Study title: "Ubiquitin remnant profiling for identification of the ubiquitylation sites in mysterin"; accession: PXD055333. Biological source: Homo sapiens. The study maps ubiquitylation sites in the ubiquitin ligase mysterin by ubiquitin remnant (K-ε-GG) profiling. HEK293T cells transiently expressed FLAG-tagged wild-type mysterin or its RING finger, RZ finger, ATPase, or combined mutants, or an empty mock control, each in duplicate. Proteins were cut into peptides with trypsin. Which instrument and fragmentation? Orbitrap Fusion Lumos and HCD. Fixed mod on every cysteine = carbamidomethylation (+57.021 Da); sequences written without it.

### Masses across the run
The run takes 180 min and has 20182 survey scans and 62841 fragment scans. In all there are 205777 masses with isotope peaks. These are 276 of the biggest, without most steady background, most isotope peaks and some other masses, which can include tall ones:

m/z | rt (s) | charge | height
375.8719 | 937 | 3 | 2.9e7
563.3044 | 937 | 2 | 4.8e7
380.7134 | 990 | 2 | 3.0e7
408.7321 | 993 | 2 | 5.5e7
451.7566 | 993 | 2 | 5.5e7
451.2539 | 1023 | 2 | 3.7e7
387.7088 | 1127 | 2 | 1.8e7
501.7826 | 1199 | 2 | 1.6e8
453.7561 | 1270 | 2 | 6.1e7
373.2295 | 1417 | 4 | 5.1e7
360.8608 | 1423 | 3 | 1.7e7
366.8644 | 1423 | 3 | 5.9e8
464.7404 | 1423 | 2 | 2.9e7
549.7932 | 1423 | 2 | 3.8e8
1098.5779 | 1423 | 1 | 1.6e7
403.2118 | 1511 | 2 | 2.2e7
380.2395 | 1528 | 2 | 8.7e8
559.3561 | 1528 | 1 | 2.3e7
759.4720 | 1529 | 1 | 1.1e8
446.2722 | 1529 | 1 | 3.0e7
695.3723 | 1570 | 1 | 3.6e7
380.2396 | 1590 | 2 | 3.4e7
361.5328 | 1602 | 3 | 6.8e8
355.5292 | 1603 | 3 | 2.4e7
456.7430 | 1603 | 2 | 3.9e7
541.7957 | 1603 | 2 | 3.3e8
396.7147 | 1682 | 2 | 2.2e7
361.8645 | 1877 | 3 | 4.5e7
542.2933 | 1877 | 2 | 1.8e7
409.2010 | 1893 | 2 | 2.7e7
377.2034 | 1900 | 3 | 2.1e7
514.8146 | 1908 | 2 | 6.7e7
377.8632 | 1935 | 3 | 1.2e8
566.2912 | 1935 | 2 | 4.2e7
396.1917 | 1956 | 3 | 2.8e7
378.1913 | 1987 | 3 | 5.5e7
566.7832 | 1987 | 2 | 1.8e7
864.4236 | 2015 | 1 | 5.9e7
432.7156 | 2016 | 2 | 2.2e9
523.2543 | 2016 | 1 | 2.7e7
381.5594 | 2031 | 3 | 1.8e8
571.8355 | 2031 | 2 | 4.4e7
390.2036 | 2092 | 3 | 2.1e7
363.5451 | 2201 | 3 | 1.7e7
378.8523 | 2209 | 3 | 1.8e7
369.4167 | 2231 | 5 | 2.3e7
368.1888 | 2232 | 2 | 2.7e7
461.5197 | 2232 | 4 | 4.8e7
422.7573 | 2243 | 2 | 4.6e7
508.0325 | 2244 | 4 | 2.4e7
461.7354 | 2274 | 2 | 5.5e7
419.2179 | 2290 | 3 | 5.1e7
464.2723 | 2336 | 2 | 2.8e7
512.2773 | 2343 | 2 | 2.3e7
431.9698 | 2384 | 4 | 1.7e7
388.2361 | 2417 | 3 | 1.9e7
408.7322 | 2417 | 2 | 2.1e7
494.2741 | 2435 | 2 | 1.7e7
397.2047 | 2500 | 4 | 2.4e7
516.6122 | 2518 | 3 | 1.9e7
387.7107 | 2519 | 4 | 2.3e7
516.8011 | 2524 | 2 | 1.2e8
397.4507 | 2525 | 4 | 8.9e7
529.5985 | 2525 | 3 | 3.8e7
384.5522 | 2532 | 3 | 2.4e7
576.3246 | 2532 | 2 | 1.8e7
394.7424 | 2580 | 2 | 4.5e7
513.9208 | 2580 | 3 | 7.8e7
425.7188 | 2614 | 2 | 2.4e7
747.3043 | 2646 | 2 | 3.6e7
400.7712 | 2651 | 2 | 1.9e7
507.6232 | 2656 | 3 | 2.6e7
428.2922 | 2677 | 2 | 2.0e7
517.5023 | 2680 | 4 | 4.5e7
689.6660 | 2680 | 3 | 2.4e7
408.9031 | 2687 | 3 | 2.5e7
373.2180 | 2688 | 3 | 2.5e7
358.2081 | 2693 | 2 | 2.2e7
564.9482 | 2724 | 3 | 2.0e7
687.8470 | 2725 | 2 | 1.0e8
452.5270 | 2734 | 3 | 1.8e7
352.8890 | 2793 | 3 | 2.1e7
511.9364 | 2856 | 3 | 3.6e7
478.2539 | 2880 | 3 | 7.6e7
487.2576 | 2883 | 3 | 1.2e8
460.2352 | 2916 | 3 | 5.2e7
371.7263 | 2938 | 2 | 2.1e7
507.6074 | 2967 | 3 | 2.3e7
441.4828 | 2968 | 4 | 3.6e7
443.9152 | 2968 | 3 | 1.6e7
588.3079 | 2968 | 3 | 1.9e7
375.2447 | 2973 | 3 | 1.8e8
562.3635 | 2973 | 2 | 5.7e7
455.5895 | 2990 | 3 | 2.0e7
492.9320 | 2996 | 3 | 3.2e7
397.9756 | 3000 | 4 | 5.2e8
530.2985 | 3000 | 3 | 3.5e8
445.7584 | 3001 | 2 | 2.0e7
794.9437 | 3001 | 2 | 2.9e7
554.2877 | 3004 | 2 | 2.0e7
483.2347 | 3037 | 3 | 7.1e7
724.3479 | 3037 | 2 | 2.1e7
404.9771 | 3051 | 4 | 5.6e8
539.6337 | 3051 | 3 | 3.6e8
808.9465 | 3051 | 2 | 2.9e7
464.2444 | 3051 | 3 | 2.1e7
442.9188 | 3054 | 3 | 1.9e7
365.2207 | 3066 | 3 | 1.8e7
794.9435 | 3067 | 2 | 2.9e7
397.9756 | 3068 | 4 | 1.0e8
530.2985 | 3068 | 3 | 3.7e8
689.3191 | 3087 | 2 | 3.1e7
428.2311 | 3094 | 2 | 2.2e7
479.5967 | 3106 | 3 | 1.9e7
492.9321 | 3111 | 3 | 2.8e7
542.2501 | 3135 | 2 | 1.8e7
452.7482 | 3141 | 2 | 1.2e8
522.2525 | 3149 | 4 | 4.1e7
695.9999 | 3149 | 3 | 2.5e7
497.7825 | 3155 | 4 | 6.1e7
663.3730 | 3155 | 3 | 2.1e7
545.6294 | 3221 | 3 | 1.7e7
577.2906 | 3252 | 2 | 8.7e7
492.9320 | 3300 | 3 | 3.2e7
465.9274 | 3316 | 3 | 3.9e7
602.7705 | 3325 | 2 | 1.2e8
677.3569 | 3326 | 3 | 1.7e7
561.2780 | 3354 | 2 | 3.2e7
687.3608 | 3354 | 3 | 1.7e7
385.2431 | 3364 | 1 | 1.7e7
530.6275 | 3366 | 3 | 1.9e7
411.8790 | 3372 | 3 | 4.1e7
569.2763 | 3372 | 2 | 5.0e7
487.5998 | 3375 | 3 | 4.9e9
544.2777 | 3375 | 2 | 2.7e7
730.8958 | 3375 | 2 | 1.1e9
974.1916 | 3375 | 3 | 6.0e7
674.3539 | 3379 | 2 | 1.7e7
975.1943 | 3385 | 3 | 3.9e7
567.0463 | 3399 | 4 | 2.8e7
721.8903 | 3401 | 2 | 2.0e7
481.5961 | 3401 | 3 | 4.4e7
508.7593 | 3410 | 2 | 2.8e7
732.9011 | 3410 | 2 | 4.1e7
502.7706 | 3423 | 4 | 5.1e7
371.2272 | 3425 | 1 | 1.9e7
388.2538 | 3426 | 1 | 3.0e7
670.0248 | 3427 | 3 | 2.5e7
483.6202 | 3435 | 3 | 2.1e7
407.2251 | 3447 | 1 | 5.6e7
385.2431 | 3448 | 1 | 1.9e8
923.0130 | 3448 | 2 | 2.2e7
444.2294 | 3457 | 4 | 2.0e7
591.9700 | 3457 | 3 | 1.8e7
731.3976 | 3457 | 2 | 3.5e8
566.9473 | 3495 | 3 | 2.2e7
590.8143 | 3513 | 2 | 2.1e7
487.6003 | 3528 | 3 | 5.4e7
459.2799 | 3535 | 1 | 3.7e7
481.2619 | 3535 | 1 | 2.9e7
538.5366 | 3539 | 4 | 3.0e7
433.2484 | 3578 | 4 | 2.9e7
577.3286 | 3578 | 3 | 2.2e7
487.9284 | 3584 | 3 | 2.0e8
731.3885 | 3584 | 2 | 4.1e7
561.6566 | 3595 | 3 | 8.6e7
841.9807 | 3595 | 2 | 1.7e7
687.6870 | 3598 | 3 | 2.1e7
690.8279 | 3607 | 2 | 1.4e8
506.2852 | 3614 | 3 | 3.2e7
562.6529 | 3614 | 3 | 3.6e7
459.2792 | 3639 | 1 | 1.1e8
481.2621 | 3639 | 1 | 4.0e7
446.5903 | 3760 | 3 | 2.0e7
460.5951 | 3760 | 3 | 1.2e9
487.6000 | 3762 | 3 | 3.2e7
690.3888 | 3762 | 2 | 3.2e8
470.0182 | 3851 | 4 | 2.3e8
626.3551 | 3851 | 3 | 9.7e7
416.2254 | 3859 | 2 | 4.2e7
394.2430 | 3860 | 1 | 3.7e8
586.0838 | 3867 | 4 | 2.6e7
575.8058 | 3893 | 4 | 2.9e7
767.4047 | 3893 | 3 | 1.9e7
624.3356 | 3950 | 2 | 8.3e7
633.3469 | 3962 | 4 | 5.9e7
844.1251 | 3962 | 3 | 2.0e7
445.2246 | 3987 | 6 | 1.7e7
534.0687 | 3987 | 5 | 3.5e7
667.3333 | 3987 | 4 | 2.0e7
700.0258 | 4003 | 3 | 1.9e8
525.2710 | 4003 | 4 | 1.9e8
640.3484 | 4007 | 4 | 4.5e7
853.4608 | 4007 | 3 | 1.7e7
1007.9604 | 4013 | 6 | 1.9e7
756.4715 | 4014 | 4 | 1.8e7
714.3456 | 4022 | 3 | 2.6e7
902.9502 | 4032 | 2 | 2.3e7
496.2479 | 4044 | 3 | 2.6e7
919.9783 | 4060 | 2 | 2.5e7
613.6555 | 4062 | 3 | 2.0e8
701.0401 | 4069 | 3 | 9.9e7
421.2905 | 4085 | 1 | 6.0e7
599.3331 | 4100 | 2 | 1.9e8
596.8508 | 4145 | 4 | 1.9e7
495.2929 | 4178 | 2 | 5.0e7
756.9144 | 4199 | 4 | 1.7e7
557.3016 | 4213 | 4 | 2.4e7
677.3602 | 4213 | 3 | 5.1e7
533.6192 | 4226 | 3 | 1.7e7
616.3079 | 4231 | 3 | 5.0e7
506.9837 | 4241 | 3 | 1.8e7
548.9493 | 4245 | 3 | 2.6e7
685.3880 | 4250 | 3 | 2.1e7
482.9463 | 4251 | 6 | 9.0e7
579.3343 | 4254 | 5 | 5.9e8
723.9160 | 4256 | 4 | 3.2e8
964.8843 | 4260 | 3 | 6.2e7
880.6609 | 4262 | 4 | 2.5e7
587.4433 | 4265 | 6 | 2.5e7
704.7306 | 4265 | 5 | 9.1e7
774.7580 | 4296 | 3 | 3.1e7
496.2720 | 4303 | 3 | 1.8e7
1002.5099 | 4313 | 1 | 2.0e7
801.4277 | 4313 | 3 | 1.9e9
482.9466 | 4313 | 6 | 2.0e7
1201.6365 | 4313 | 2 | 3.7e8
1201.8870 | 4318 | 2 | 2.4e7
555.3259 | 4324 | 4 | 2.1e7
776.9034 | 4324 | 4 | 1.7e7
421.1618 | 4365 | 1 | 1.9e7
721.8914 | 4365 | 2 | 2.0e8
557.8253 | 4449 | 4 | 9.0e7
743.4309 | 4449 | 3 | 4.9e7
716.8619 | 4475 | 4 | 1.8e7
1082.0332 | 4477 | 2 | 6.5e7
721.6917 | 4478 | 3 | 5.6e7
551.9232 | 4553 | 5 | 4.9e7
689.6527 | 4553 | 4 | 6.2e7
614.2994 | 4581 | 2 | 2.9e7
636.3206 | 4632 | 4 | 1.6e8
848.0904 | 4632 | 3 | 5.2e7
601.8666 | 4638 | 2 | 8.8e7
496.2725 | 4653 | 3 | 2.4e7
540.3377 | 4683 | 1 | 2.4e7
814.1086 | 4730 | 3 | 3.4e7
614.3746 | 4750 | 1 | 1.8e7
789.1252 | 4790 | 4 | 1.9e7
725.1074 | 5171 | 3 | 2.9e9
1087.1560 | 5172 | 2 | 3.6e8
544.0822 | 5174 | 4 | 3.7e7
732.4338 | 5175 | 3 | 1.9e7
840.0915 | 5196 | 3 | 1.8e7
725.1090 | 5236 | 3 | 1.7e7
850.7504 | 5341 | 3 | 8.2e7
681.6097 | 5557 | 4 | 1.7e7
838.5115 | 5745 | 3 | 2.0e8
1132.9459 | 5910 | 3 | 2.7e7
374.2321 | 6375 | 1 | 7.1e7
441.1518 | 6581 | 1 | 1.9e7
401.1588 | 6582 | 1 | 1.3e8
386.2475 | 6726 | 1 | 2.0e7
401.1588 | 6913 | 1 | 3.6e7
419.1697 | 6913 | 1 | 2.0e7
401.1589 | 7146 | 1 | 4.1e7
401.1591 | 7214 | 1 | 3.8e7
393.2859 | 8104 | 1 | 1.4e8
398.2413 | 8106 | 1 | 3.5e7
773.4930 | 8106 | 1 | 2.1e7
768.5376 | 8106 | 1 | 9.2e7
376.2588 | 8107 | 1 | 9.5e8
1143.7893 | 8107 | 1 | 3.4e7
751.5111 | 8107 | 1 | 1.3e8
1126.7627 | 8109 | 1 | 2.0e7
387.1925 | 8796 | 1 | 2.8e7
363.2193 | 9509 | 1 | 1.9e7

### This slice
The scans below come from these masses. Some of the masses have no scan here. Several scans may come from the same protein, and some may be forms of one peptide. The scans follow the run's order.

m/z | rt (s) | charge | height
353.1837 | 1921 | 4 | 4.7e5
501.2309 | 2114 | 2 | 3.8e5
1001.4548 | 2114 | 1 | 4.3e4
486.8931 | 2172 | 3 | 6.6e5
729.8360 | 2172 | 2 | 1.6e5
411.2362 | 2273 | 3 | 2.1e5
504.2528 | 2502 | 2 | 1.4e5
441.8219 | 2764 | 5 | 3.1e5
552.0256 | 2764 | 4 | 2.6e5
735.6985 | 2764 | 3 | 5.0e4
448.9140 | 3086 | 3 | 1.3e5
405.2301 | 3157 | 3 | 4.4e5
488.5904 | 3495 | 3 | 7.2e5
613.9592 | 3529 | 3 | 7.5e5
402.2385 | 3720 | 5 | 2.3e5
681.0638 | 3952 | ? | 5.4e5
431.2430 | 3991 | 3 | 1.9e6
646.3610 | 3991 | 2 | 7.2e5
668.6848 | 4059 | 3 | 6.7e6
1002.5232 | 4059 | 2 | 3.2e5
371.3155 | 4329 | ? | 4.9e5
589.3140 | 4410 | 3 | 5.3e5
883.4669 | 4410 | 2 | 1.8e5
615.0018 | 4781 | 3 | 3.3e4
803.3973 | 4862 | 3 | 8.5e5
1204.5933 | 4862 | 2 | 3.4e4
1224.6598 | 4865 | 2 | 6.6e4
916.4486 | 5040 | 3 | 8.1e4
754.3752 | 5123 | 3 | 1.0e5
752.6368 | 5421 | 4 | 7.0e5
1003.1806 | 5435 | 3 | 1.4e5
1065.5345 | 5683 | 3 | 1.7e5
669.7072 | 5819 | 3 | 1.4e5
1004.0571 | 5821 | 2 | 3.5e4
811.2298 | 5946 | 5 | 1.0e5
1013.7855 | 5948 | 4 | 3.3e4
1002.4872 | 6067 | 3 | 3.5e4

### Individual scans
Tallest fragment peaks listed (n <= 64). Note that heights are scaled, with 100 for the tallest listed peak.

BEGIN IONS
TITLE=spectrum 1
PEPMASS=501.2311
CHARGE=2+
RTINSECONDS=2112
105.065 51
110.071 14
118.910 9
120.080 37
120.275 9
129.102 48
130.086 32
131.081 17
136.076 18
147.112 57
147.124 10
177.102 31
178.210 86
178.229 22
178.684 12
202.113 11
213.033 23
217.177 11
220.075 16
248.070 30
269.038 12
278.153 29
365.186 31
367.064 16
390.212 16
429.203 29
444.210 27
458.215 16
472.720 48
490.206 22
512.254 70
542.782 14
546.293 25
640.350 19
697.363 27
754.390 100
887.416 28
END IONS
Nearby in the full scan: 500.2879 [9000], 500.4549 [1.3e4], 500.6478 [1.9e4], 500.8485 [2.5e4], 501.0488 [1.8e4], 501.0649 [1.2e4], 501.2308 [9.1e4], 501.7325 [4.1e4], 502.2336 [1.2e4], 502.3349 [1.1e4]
Assignment: SCK(+114.04)FSMK, confident
Fragment assignments: 147.112: y1, 278.153: y2, 365.186: y3, 512.254: y4, 754.390: y5, 248.070: b2, 490.206: b3, 129.102: y1-18, 130.086: y1-17, 220.075: a2, 120.080: imm(F)

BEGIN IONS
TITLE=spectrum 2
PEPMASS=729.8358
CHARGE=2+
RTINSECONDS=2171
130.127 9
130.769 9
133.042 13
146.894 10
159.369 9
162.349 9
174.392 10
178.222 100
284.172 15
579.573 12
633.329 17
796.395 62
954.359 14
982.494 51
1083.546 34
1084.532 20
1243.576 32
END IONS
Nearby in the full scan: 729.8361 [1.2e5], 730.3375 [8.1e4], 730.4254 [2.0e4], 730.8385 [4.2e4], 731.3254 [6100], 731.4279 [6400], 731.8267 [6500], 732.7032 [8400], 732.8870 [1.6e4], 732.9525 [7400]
Assignment: NTCTSVYTK(+114.04)DR, confident
Fragment assignments: 633.329: y4, 796.395: y5, 982.494: y7, 1083.546: y8, 1243.576: y9, 133.042: imm(C(cam))

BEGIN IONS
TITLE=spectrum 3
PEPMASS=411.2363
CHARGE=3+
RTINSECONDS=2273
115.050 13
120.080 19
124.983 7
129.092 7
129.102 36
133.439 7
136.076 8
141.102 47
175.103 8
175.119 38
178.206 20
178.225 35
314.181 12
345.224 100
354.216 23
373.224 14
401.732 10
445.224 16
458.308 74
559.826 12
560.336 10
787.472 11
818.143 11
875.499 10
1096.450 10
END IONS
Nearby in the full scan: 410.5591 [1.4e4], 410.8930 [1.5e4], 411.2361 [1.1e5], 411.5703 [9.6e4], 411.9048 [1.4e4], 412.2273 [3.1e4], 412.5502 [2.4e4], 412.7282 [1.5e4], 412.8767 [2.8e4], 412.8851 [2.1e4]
Assignment: K(+114.04)AMSK(+114.04)LGLR, leaning
Fragment assignments: 175.119: y1, 345.224: y3, 458.308: y4, 787.472: y6, 314.181: b2, 445.224: b3

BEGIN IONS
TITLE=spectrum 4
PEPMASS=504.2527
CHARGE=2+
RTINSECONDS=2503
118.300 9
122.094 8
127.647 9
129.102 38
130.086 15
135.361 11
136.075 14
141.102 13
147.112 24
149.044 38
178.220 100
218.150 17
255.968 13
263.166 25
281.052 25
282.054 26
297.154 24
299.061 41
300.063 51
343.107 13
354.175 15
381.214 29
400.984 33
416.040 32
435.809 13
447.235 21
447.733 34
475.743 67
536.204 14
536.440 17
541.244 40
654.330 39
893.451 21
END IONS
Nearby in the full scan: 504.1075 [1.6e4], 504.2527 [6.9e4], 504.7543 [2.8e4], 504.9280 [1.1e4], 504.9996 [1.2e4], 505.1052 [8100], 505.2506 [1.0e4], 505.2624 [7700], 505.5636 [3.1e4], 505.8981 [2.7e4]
Assignment: (-17.03)-QK(+114.04)ICYAK, confident
Fragment assignments: 147.112: y1, 218.150: y2, 381.214: y3, 541.244: y4, 654.330: y5, 354.175: b2, 129.102: y1-18, 130.086: y1-17, 136.075: imm(Y)

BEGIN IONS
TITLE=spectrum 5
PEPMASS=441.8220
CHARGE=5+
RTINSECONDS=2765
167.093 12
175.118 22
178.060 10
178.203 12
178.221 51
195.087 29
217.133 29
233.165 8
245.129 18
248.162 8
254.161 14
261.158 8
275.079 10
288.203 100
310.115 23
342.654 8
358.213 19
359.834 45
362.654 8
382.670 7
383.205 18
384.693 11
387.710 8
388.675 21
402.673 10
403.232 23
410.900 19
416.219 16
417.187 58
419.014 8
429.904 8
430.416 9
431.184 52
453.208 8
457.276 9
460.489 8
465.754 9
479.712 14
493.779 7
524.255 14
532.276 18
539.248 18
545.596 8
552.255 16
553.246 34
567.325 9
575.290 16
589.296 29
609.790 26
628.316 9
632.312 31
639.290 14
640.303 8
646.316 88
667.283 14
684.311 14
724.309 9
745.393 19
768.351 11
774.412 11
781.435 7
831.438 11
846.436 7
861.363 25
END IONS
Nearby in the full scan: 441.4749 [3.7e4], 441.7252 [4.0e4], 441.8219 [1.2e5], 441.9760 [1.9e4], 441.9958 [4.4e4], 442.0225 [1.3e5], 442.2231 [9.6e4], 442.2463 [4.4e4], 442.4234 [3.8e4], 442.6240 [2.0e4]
Assignment: GHDEREHPFLVK(+114.04)GGEDLR, confident
Fragment assignments: 175.118: y1, 288.203: y2, 403.232: y3, 532.276: y4, 589.296: y5, 646.316: y6, 430.416: y17^5, 195.087: b2, 310.115: b3, 724.309: b6, 362.654: b6^2, 861.363: b7, 431.184: b7^2, 479.712: b8^2, 553.246: b9^2, 609.790: b10^2, 628.316: y6-18, 167.093: a2, 217.133: internal-PF-28, 245.129: internal-PF, 358.213: internal-PFL, 552.255: internal-EREH

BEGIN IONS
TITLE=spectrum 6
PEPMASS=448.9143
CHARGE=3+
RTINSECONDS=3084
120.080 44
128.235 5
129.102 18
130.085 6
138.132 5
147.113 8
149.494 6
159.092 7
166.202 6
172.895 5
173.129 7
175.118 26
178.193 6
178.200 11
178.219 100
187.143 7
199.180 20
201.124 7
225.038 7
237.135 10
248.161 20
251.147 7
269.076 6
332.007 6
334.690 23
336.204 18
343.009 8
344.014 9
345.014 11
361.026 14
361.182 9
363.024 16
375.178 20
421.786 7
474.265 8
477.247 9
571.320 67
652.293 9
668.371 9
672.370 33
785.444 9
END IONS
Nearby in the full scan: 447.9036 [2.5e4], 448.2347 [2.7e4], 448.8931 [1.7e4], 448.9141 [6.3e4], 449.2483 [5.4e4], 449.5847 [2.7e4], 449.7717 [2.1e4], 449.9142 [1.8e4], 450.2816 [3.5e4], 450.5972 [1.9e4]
Assignment: VTK(+114.04)SFPPLADR, confident
Fragment assignments: 175.118: y1, 361.182: y3, 474.265: y4, 571.320: y5, 668.371: y6, 334.690: y6^2, 201.124: b2, 173.129: a2, 477.247: internal-K(+114.04)SF, 120.080: imm(F)

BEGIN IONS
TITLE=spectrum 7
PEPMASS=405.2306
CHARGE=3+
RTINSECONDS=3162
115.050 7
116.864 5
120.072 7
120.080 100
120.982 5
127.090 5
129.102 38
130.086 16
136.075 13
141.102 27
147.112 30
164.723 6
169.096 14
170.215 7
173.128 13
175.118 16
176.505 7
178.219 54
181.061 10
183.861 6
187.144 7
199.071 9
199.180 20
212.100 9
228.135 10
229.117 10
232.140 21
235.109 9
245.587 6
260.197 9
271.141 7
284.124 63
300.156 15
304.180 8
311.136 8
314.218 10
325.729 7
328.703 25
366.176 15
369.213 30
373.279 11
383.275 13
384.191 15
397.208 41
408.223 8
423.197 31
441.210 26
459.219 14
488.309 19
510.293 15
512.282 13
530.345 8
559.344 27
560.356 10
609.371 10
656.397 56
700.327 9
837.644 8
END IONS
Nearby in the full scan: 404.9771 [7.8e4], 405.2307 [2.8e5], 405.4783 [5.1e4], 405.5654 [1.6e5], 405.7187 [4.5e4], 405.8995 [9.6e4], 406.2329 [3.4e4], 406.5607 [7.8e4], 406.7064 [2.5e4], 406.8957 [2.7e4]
Assignment: ESK(+114.04)VPADLLK, confident
Fragment assignments: 147.112: y1, 260.197: y2, 373.279: y3, 187.144: y3^2, 488.309: y4, 559.344: y5, 656.397: y6, 328.703: y6^2, 459.219: b3, 129.102: y1-18, 130.086: y1-17, 199.071: b2-18, 441.210: b3-18, 284.124: internal-PAD, 300.156: internal-ADL, 397.208: internal-PADL, 510.293: internal-PADLL

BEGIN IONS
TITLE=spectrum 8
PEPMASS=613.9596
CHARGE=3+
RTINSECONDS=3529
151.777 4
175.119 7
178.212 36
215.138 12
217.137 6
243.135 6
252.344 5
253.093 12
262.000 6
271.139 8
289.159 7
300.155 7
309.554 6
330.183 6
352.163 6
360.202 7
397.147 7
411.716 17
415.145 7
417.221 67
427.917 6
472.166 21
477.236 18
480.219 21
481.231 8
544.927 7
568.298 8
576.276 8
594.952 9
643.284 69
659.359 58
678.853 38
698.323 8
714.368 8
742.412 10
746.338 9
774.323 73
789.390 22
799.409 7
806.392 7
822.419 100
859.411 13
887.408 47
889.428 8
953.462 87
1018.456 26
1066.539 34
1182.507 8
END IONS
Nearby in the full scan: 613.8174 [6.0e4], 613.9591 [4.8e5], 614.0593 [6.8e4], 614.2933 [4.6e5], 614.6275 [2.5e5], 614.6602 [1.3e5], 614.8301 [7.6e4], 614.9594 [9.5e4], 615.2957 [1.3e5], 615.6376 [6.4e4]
Assignment: HDVGAYMLMYK(+114.04)GANR, confident
Fragment assignments: 175.119: y1, 289.159: y2, 360.202: y3, 417.221: y4, 659.359: y5, 330.183: y5^2, 822.419: y6, 411.716: y6^2, 953.462: y7, 477.236: y7^2, 1066.539: y8, 253.093: b2, 352.163: b3, 480.219: b5, 643.284: b6, 774.323: b7, 887.408: b8, 1018.456: b9, 859.411: a8

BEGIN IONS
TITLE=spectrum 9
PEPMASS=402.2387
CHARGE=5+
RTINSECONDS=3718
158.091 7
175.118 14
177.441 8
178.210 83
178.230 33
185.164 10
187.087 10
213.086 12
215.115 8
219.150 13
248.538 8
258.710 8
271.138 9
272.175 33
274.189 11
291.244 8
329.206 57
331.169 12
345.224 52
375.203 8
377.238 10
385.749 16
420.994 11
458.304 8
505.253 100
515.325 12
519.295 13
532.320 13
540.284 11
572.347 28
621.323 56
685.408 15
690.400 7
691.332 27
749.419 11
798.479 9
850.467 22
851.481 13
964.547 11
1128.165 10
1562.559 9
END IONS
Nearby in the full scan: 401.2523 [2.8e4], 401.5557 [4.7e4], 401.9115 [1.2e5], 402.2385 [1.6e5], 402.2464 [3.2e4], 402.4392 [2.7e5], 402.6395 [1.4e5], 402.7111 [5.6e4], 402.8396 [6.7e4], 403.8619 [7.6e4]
Assignment: K(+114.04)SKNILFVITKPDVYK, leaning or KSK(+114.04)NILFVITKPDVYK, doubtful
The site of the modification is ambiguous.
Fragment assignments (best match): 621.323: y5, 749.419: y6, 850.467: y7, 685.408: b5, 798.479: b6

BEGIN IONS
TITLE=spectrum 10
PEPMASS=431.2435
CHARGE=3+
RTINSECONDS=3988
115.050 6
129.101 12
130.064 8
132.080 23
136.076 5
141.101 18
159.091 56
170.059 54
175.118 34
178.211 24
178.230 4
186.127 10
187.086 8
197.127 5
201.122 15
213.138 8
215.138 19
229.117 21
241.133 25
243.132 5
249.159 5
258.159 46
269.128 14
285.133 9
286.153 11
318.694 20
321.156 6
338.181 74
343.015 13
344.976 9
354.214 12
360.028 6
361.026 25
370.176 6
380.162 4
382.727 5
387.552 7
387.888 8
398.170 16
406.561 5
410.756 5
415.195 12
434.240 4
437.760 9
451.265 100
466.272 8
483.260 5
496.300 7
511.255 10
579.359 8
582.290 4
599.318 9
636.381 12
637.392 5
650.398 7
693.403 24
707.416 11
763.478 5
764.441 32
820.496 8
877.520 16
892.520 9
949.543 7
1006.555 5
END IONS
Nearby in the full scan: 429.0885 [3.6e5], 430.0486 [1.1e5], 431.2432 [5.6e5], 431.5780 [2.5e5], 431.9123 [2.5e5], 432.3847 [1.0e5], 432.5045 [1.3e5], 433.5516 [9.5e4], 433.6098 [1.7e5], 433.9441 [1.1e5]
Assignment: WVELAK(+114.04)LYR, confident
Fragment assignments: 175.118: y1, 338.181: y2, 451.265: y3, 693.403: y4, 764.441: y5, 382.727: y5^2, 877.520: y6, 1006.555: y7, 286.153: b2, 415.195: b3, 599.318: b5, 321.156: y2-17, 434.240: y3-17, 258.159: a2, 201.122: internal-VE-28, 215.138: internal-EL-28, 229.117: internal-VE, 243.132: internal-EL, 136.076: imm(Y), 159.091: imm(W)

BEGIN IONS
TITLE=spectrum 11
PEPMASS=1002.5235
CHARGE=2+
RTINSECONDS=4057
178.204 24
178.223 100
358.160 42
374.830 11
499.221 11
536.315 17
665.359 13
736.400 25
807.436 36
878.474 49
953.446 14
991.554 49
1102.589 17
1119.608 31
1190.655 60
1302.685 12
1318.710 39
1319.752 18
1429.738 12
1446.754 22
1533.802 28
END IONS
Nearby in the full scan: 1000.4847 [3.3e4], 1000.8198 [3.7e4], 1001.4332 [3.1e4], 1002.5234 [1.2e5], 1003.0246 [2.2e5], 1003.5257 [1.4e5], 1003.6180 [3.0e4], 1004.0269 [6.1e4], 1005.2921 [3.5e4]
Assignment: IEDLSQQAQLAAAEK(+114.04)FK, confident
Fragment assignments: 536.315: y3, 665.359: y4, 736.400: y5, 807.436: y6, 878.474: y7, 991.554: y8, 1119.608: y9, 1190.655: y10, 1318.710: y11, 1446.754: y12, 1533.802: y13, 358.160: b3, 1102.589: y9-17, 1429.738: y12-17

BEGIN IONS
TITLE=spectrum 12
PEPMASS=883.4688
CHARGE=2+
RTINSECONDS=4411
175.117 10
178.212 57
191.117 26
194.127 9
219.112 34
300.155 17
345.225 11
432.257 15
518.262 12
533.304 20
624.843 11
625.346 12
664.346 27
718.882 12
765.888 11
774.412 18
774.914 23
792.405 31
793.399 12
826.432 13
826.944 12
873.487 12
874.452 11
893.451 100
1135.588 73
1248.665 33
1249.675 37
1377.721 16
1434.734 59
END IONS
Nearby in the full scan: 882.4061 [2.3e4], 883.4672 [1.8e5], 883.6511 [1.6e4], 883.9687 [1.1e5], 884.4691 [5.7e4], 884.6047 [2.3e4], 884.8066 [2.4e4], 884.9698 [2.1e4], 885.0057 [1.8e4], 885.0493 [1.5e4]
Assignment: AFLGELK(+114.04)TQMTSAVR, confident
Fragment assignments: 175.117: y1, 345.225: y3, 432.257: y4, 533.304: y5, 664.346: y6, 792.405: y7, 893.451: y8, 1135.588: y9, 1248.665: y10, 624.843: y10^2, 1377.721: y11, 1434.734: y12, 774.412: y13^2, 219.112: b2, 518.262: b5, 873.487: b7, 765.888: y13-17^2, 191.117: a2, 874.452: precursor-18^2, 300.155: internal-LGE, 625.346: y10^2 M+1, 774.914: y13^2 M+1, 1249.675: y10 M+1

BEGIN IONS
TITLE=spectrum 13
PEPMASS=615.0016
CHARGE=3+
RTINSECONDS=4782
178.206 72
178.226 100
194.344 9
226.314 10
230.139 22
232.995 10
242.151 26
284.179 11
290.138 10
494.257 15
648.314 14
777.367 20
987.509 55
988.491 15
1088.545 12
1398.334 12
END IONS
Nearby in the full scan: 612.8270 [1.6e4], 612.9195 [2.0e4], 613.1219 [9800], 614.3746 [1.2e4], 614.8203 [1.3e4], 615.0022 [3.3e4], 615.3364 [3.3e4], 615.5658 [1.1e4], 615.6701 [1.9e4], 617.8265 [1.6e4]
Assignment: LQLLTWTPLEAK(+114.04)CR, fairly confident
Fragment assignments: 648.314: y4, 777.367: y5, 987.509: y7, 494.257: y7^2, 1088.545: y8, 242.151: b2

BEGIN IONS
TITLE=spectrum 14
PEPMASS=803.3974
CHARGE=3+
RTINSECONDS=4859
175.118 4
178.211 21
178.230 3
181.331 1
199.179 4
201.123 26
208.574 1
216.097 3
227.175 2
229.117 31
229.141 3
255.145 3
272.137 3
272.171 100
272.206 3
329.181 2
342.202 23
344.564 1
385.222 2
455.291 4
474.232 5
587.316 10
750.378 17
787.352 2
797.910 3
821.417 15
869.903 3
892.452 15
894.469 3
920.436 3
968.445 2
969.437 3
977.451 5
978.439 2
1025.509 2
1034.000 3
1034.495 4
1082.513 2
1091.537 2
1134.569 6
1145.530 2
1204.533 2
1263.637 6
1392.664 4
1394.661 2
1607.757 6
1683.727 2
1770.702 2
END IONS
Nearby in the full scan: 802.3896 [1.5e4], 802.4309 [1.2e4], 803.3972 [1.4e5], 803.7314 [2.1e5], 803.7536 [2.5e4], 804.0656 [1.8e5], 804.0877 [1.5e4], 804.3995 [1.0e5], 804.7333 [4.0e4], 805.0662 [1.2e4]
Assignment: DLLLNTMSQEEK(+114.04)AAYLSDPR, confident
Fragment assignments: 175.118: y1, 272.171: y2, 474.232: y4, 587.316: y5, 750.378: y6, 821.417: y7, 892.452: y8, 1134.569: y9, 1263.637: y10, 1392.664: y11, 1607.757: y13, 869.903: y14^2, 920.436: y15^2, 977.451: y16^2, 1034.000: y17^2, 229.117: b2, 342.202: b3, 455.291: b4, 1145.530: b10, 255.145: y2-17, 968.445: y16-18^2, 201.123: a2, 199.179: internal-LL-28, 216.097: internal-NT, 227.175: internal-LL, 329.181: internal-LNT, 385.222: internal-K(+114.04)AA, 1034.495: y17^2 M+1

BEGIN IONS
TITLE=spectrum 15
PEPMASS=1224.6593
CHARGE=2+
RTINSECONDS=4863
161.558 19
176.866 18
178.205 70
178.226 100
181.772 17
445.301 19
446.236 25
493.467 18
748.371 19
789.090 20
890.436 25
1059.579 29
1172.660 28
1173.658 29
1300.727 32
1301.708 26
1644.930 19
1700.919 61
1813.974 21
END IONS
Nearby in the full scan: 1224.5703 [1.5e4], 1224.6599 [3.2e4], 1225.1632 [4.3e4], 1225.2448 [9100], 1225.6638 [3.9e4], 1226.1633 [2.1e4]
Assignment: GIFTSEIGTK(+114.04)QITQSALLAEAR, tentative
Fragment assignments: 446.236: y4, 1059.579: y10, 1172.660: y11, 1300.727: y12, 1700.919: y15, 1173.658: y11 M+1

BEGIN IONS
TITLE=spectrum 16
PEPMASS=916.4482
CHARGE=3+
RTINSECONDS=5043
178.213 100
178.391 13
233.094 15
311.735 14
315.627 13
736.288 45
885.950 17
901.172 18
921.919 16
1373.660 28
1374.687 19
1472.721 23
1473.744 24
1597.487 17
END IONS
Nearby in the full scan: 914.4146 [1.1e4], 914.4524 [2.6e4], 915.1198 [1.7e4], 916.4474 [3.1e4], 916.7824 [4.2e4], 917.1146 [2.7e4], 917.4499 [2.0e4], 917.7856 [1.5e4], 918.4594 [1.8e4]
Assignment: (-17.03)-QFYDQALQQAVVDDDANNAK(+114.04)AVVK, tentative or (-17.03)-QFYDQALQQAVVDDDANNAKAVVK(+114.04), doubtful
The site of the modification is ambiguous.
Fragment assignments (best match): 1373.660: y12, 1472.721: y13, 885.950: y16^2, 736.288: b6, 1374.687: b12

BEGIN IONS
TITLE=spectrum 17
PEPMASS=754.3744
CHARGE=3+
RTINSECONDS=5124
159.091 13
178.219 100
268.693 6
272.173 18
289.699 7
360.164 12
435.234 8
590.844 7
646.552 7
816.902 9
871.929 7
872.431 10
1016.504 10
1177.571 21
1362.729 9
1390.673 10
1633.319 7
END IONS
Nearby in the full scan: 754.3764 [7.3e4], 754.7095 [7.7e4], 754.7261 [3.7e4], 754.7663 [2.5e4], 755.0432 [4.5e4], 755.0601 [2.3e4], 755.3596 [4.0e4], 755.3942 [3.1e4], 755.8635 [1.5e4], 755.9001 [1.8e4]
Assignment: GGSWIQEINVAEK(+114.04)NWYPR, fairly confident
Fragment assignments: 272.173: y2, 435.234: y3, 1177.571: y8, 1390.673: y10, 816.902: y12^2, 871.929: y13-18^2, 872.431: y13-17^2, 159.091: imm(W)

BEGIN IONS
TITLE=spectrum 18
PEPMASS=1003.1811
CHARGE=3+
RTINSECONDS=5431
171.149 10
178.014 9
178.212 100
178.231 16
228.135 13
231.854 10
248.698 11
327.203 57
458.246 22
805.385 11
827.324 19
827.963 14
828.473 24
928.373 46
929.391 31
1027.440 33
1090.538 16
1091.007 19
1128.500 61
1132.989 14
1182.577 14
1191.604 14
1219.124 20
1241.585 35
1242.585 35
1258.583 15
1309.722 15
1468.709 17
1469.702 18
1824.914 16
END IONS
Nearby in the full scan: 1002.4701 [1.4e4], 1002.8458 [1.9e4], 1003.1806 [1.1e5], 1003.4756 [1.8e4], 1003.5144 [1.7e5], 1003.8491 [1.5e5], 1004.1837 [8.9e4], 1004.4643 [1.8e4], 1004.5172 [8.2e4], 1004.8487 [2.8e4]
Assignment: VVQMLGSLGGQINK(+114.04)NLLTVTSSDEMMK, fairly confident
Fragment assignments: 827.324: y7, 928.373: y8, 1027.440: y9, 1128.500: y10, 1241.585: y11, 1468.709: y13, 1824.914: y15, 1090.538: y19^2, 1219.124: y22^2, 327.203: b3, 458.246: b4, 828.473: b8, 171.149: a2, 228.135: internal-VQ, 1242.585: y11 M+1, 1469.702: y13 M+1

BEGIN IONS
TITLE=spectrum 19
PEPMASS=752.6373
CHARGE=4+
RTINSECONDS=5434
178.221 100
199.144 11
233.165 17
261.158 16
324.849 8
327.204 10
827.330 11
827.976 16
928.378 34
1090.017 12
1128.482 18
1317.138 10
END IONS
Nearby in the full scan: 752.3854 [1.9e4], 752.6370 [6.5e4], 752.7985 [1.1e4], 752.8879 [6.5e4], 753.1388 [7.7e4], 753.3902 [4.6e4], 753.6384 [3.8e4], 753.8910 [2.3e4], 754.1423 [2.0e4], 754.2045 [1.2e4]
Same neutral mass as scan 18, at another charge and at about the same time. Recurring here: that scan's b3, y7, y8 and y10.
Assignment: VVQMLGSLGGQINK(+114.04)NLLTVTSSDEMMK, tentative
Fragment assignments: 827.330: y7, 928.378: y8, 1128.482: y10, 199.144: b2, 327.204: b3

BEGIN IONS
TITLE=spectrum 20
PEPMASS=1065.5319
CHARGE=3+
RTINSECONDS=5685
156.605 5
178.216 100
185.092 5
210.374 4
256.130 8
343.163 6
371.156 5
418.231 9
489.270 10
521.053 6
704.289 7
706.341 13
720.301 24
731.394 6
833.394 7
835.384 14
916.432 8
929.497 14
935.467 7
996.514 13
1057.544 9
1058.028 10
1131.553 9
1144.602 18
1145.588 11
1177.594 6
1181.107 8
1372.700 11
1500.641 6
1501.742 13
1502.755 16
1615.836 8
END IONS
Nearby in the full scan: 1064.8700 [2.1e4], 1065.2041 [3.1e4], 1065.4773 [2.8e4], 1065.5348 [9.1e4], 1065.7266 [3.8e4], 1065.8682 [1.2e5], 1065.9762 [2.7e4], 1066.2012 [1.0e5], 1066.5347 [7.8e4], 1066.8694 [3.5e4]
Assignment: SPASDTYIVFGEAK(+114.04)IEDLSQQAQLAAAEK, fairly confident
Fragment assignments: 418.231: y4, 489.270: y5, 929.497: y9, 1057.544: y10, 1144.602: y11, 1372.700: y13, 1501.742: y14, 185.092: b2, 256.130: b3, 343.163: b4, 835.384: b8, 704.289: b7-18, 916.432: b9-18, 371.156: internal-PASD, 1502.755: y14 M+1

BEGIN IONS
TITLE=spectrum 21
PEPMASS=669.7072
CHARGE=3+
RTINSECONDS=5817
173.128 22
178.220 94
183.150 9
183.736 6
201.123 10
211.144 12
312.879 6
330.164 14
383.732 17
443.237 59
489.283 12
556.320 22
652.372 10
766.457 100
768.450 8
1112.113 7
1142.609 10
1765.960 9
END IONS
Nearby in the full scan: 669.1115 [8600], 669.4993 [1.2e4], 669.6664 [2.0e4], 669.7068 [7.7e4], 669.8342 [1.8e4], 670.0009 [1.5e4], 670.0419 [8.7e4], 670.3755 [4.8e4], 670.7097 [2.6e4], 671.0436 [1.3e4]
Assignment: SIELFYK(+114.04)FVPLLPGNR, fairly confident
Fragment assignments: 443.237: y4, 556.320: y5, 766.457: y7, 383.732: y7^2, 201.123: b2, 330.164: b3, 652.372: y6-17, 173.128: a2, 183.150: internal-PL-28, 211.144: internal-PL, 489.283: internal-K(+114.04)FV

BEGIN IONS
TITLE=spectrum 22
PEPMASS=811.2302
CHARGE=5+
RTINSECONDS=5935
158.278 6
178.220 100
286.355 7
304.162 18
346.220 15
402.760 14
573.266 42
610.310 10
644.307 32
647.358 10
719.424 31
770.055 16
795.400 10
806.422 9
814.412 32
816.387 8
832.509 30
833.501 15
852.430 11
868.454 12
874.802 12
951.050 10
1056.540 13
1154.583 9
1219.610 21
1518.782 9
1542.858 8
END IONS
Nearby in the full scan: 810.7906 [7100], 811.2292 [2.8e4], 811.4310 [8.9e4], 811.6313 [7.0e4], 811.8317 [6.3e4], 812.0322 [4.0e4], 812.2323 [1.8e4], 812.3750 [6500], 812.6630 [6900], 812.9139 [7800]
Assignment: AGLLHNILPSQSTDLHHSVGTELLSLVYK(+114.04)GIAPGDER, fairly confident
Fragment assignments: 304.162: y2, 573.266: y5, 644.307: y6, 814.412: y8, 1056.540: y9, 1219.610: y10, 610.310: y10^2, 1518.782: y13, 719.424: b7, 832.509: b8, 1154.583: b22^2, 770.055: b22^3, 1542.858: b15-18

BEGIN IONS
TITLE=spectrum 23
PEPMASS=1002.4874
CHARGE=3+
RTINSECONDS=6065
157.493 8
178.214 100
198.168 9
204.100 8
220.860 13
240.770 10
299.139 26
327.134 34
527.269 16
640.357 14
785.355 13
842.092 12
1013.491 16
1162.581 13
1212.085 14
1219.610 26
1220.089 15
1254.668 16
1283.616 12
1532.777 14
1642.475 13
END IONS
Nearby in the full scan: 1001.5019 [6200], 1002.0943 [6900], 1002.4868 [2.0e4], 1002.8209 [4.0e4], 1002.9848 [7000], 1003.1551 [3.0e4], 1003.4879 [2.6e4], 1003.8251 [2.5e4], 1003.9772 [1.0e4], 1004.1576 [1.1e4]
Assignment: YYIQNGIQSFMQN(+0.98)YSSIDVLLHQSR, leaning
Fragment assignments: 527.269: y4, 640.357: y5, 1254.668: y11, 1532.777: y13, 1013.491: y17^2, 1162.581: y20^2, 1219.610: y21^2, 1283.616: y22^2, 327.134: b2, 299.139: a2

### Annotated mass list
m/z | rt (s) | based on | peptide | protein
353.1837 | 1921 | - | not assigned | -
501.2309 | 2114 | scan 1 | SCK(+114.04)FSMK | PRKDC
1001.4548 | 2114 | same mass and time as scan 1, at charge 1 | SCK(+114.04)FSMK | PRKDC
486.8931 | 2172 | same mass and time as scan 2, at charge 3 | NTCTSVYTK(+114.04)DR | PRKDC
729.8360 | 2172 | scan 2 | NTCTSVYTK(+114.04)DR | PRKDC
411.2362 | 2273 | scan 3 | K(+114.04)AMSK(+114.04)LGLR (uncertain) | NACA (or a close relative), if the peptide is right
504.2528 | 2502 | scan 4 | (-17.03)-QK(+114.04)ICYAK | PRKDC
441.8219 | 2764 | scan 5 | GHDEREHPFLVK(+114.04)GGEDLR | PRKDC
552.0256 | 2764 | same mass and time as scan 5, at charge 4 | GHDEREHPFLVK(+114.04)GGEDLR | PRKDC
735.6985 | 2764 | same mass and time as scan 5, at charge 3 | GHDEREHPFLVK(+114.04)GGEDLR | PRKDC
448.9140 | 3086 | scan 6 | VTK(+114.04)SFPPLADR | PRKDC
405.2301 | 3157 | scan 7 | ESK(+114.04)VPADLLK | PRKDC
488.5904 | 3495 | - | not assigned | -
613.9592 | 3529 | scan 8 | HDVGAYMLMYK(+114.04)GANR | PRKDC
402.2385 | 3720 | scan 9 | K(+114.04)SKNILFVITKPDVYK (site uncertain) | NACA (or a close relative)
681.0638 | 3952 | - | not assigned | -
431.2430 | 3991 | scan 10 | WVELAK(+114.04)LYR | PRKDC
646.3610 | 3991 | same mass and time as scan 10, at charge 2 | WVELAK(+114.04)LYR | PRKDC
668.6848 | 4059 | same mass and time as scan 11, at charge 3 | IEDLSQQAQLAAAEK(+114.04)FK | NACA
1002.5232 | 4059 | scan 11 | IEDLSQQAQLAAAEK(+114.04)FK | NACA
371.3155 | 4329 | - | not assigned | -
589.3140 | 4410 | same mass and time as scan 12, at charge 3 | AFLGELK(+114.04)TQMTSAVR | PRKDC
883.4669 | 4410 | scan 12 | AFLGELK(+114.04)TQMTSAVR | PRKDC
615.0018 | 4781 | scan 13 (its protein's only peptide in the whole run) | LQLLTWTPLEAK(+114.04)CR | PAXBP1 (rests on one peptide)
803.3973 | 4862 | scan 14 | DLLLNTMSQEEK(+114.04)AAYLSDPR | PRKDC
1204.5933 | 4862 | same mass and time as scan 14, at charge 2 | DLLLNTMSQEEK(+114.04)AAYLSDPR | PRKDC
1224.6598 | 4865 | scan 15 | GIFTSEIGTK(+114.04)QITQSALLAEAR (uncertain) | PRKDC, if the peptide is right
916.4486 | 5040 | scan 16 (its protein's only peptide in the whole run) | (-17.03)-QFYDQALQQAVVDDDANNAK(+114.04)AVVK (uncertain) | CD81, if the peptide is right (rests on one peptide)
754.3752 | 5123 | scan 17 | GGSWIQEINVAEK(+114.04)NWYPR | PRKDC
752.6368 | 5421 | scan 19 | VVQMLGSLGGQINK(+114.04)NLLTVTSSDEMMK (uncertain) | PRKDC, if the peptide is right
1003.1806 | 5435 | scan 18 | VVQMLGSLGGQINK(+114.04)NLLTVTSSDEMMK | PRKDC
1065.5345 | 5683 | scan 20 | SPASDTYIVFGEAK(+114.04)IEDLSQQAQLAAAEK | NACA
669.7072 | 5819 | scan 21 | SIELFYK(+114.04)FVPLLPGNR | PRKDC
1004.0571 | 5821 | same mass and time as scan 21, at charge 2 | SIELFYK(+114.04)FVPLLPGNR | PRKDC
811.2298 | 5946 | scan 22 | AGLLHNILPSQSTDLHHSVGTELLSLVYK(+114.04)GIAPGDER | PRKDC
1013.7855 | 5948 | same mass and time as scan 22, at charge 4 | AGLLHNILPSQSTDLHHSVGTELLSLVYK(+114.04)GIAPGDER | PRKDC
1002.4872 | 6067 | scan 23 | YYIQNGIQSFMQN(+0.98)YSSIDVLLHQSR (uncertain) | PRKDC, if the peptide is right

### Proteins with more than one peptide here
- Scans 1, 2, 4, 5, 6, 7, 8, 10, 12, 14, 17, 18, 21 and 22: 14 peptides of DNA-dependent protein kinase catalytic subunit (PRKDC, P78527). These scans cover residues 109-119, 199-213, 855-881, 1187-1202, 1461-1497, 2367-2377, 2923-2931, 3233-3239, 3742-3759, 3814-3833, 3850-3864, 3875-3884 and 4024-4048 of its 4128 residues. Scans 15, 19 and 23 may belong here too.
- Scans 9, 11 and 20: 3 peptides of Nascent polypeptide-associated complex subunit alpha (NACA, Q13765). These scans cover residues 98-144 of its 215 residues. 1 of the peptides could also come from a close relative. Scan 3 may belong here too.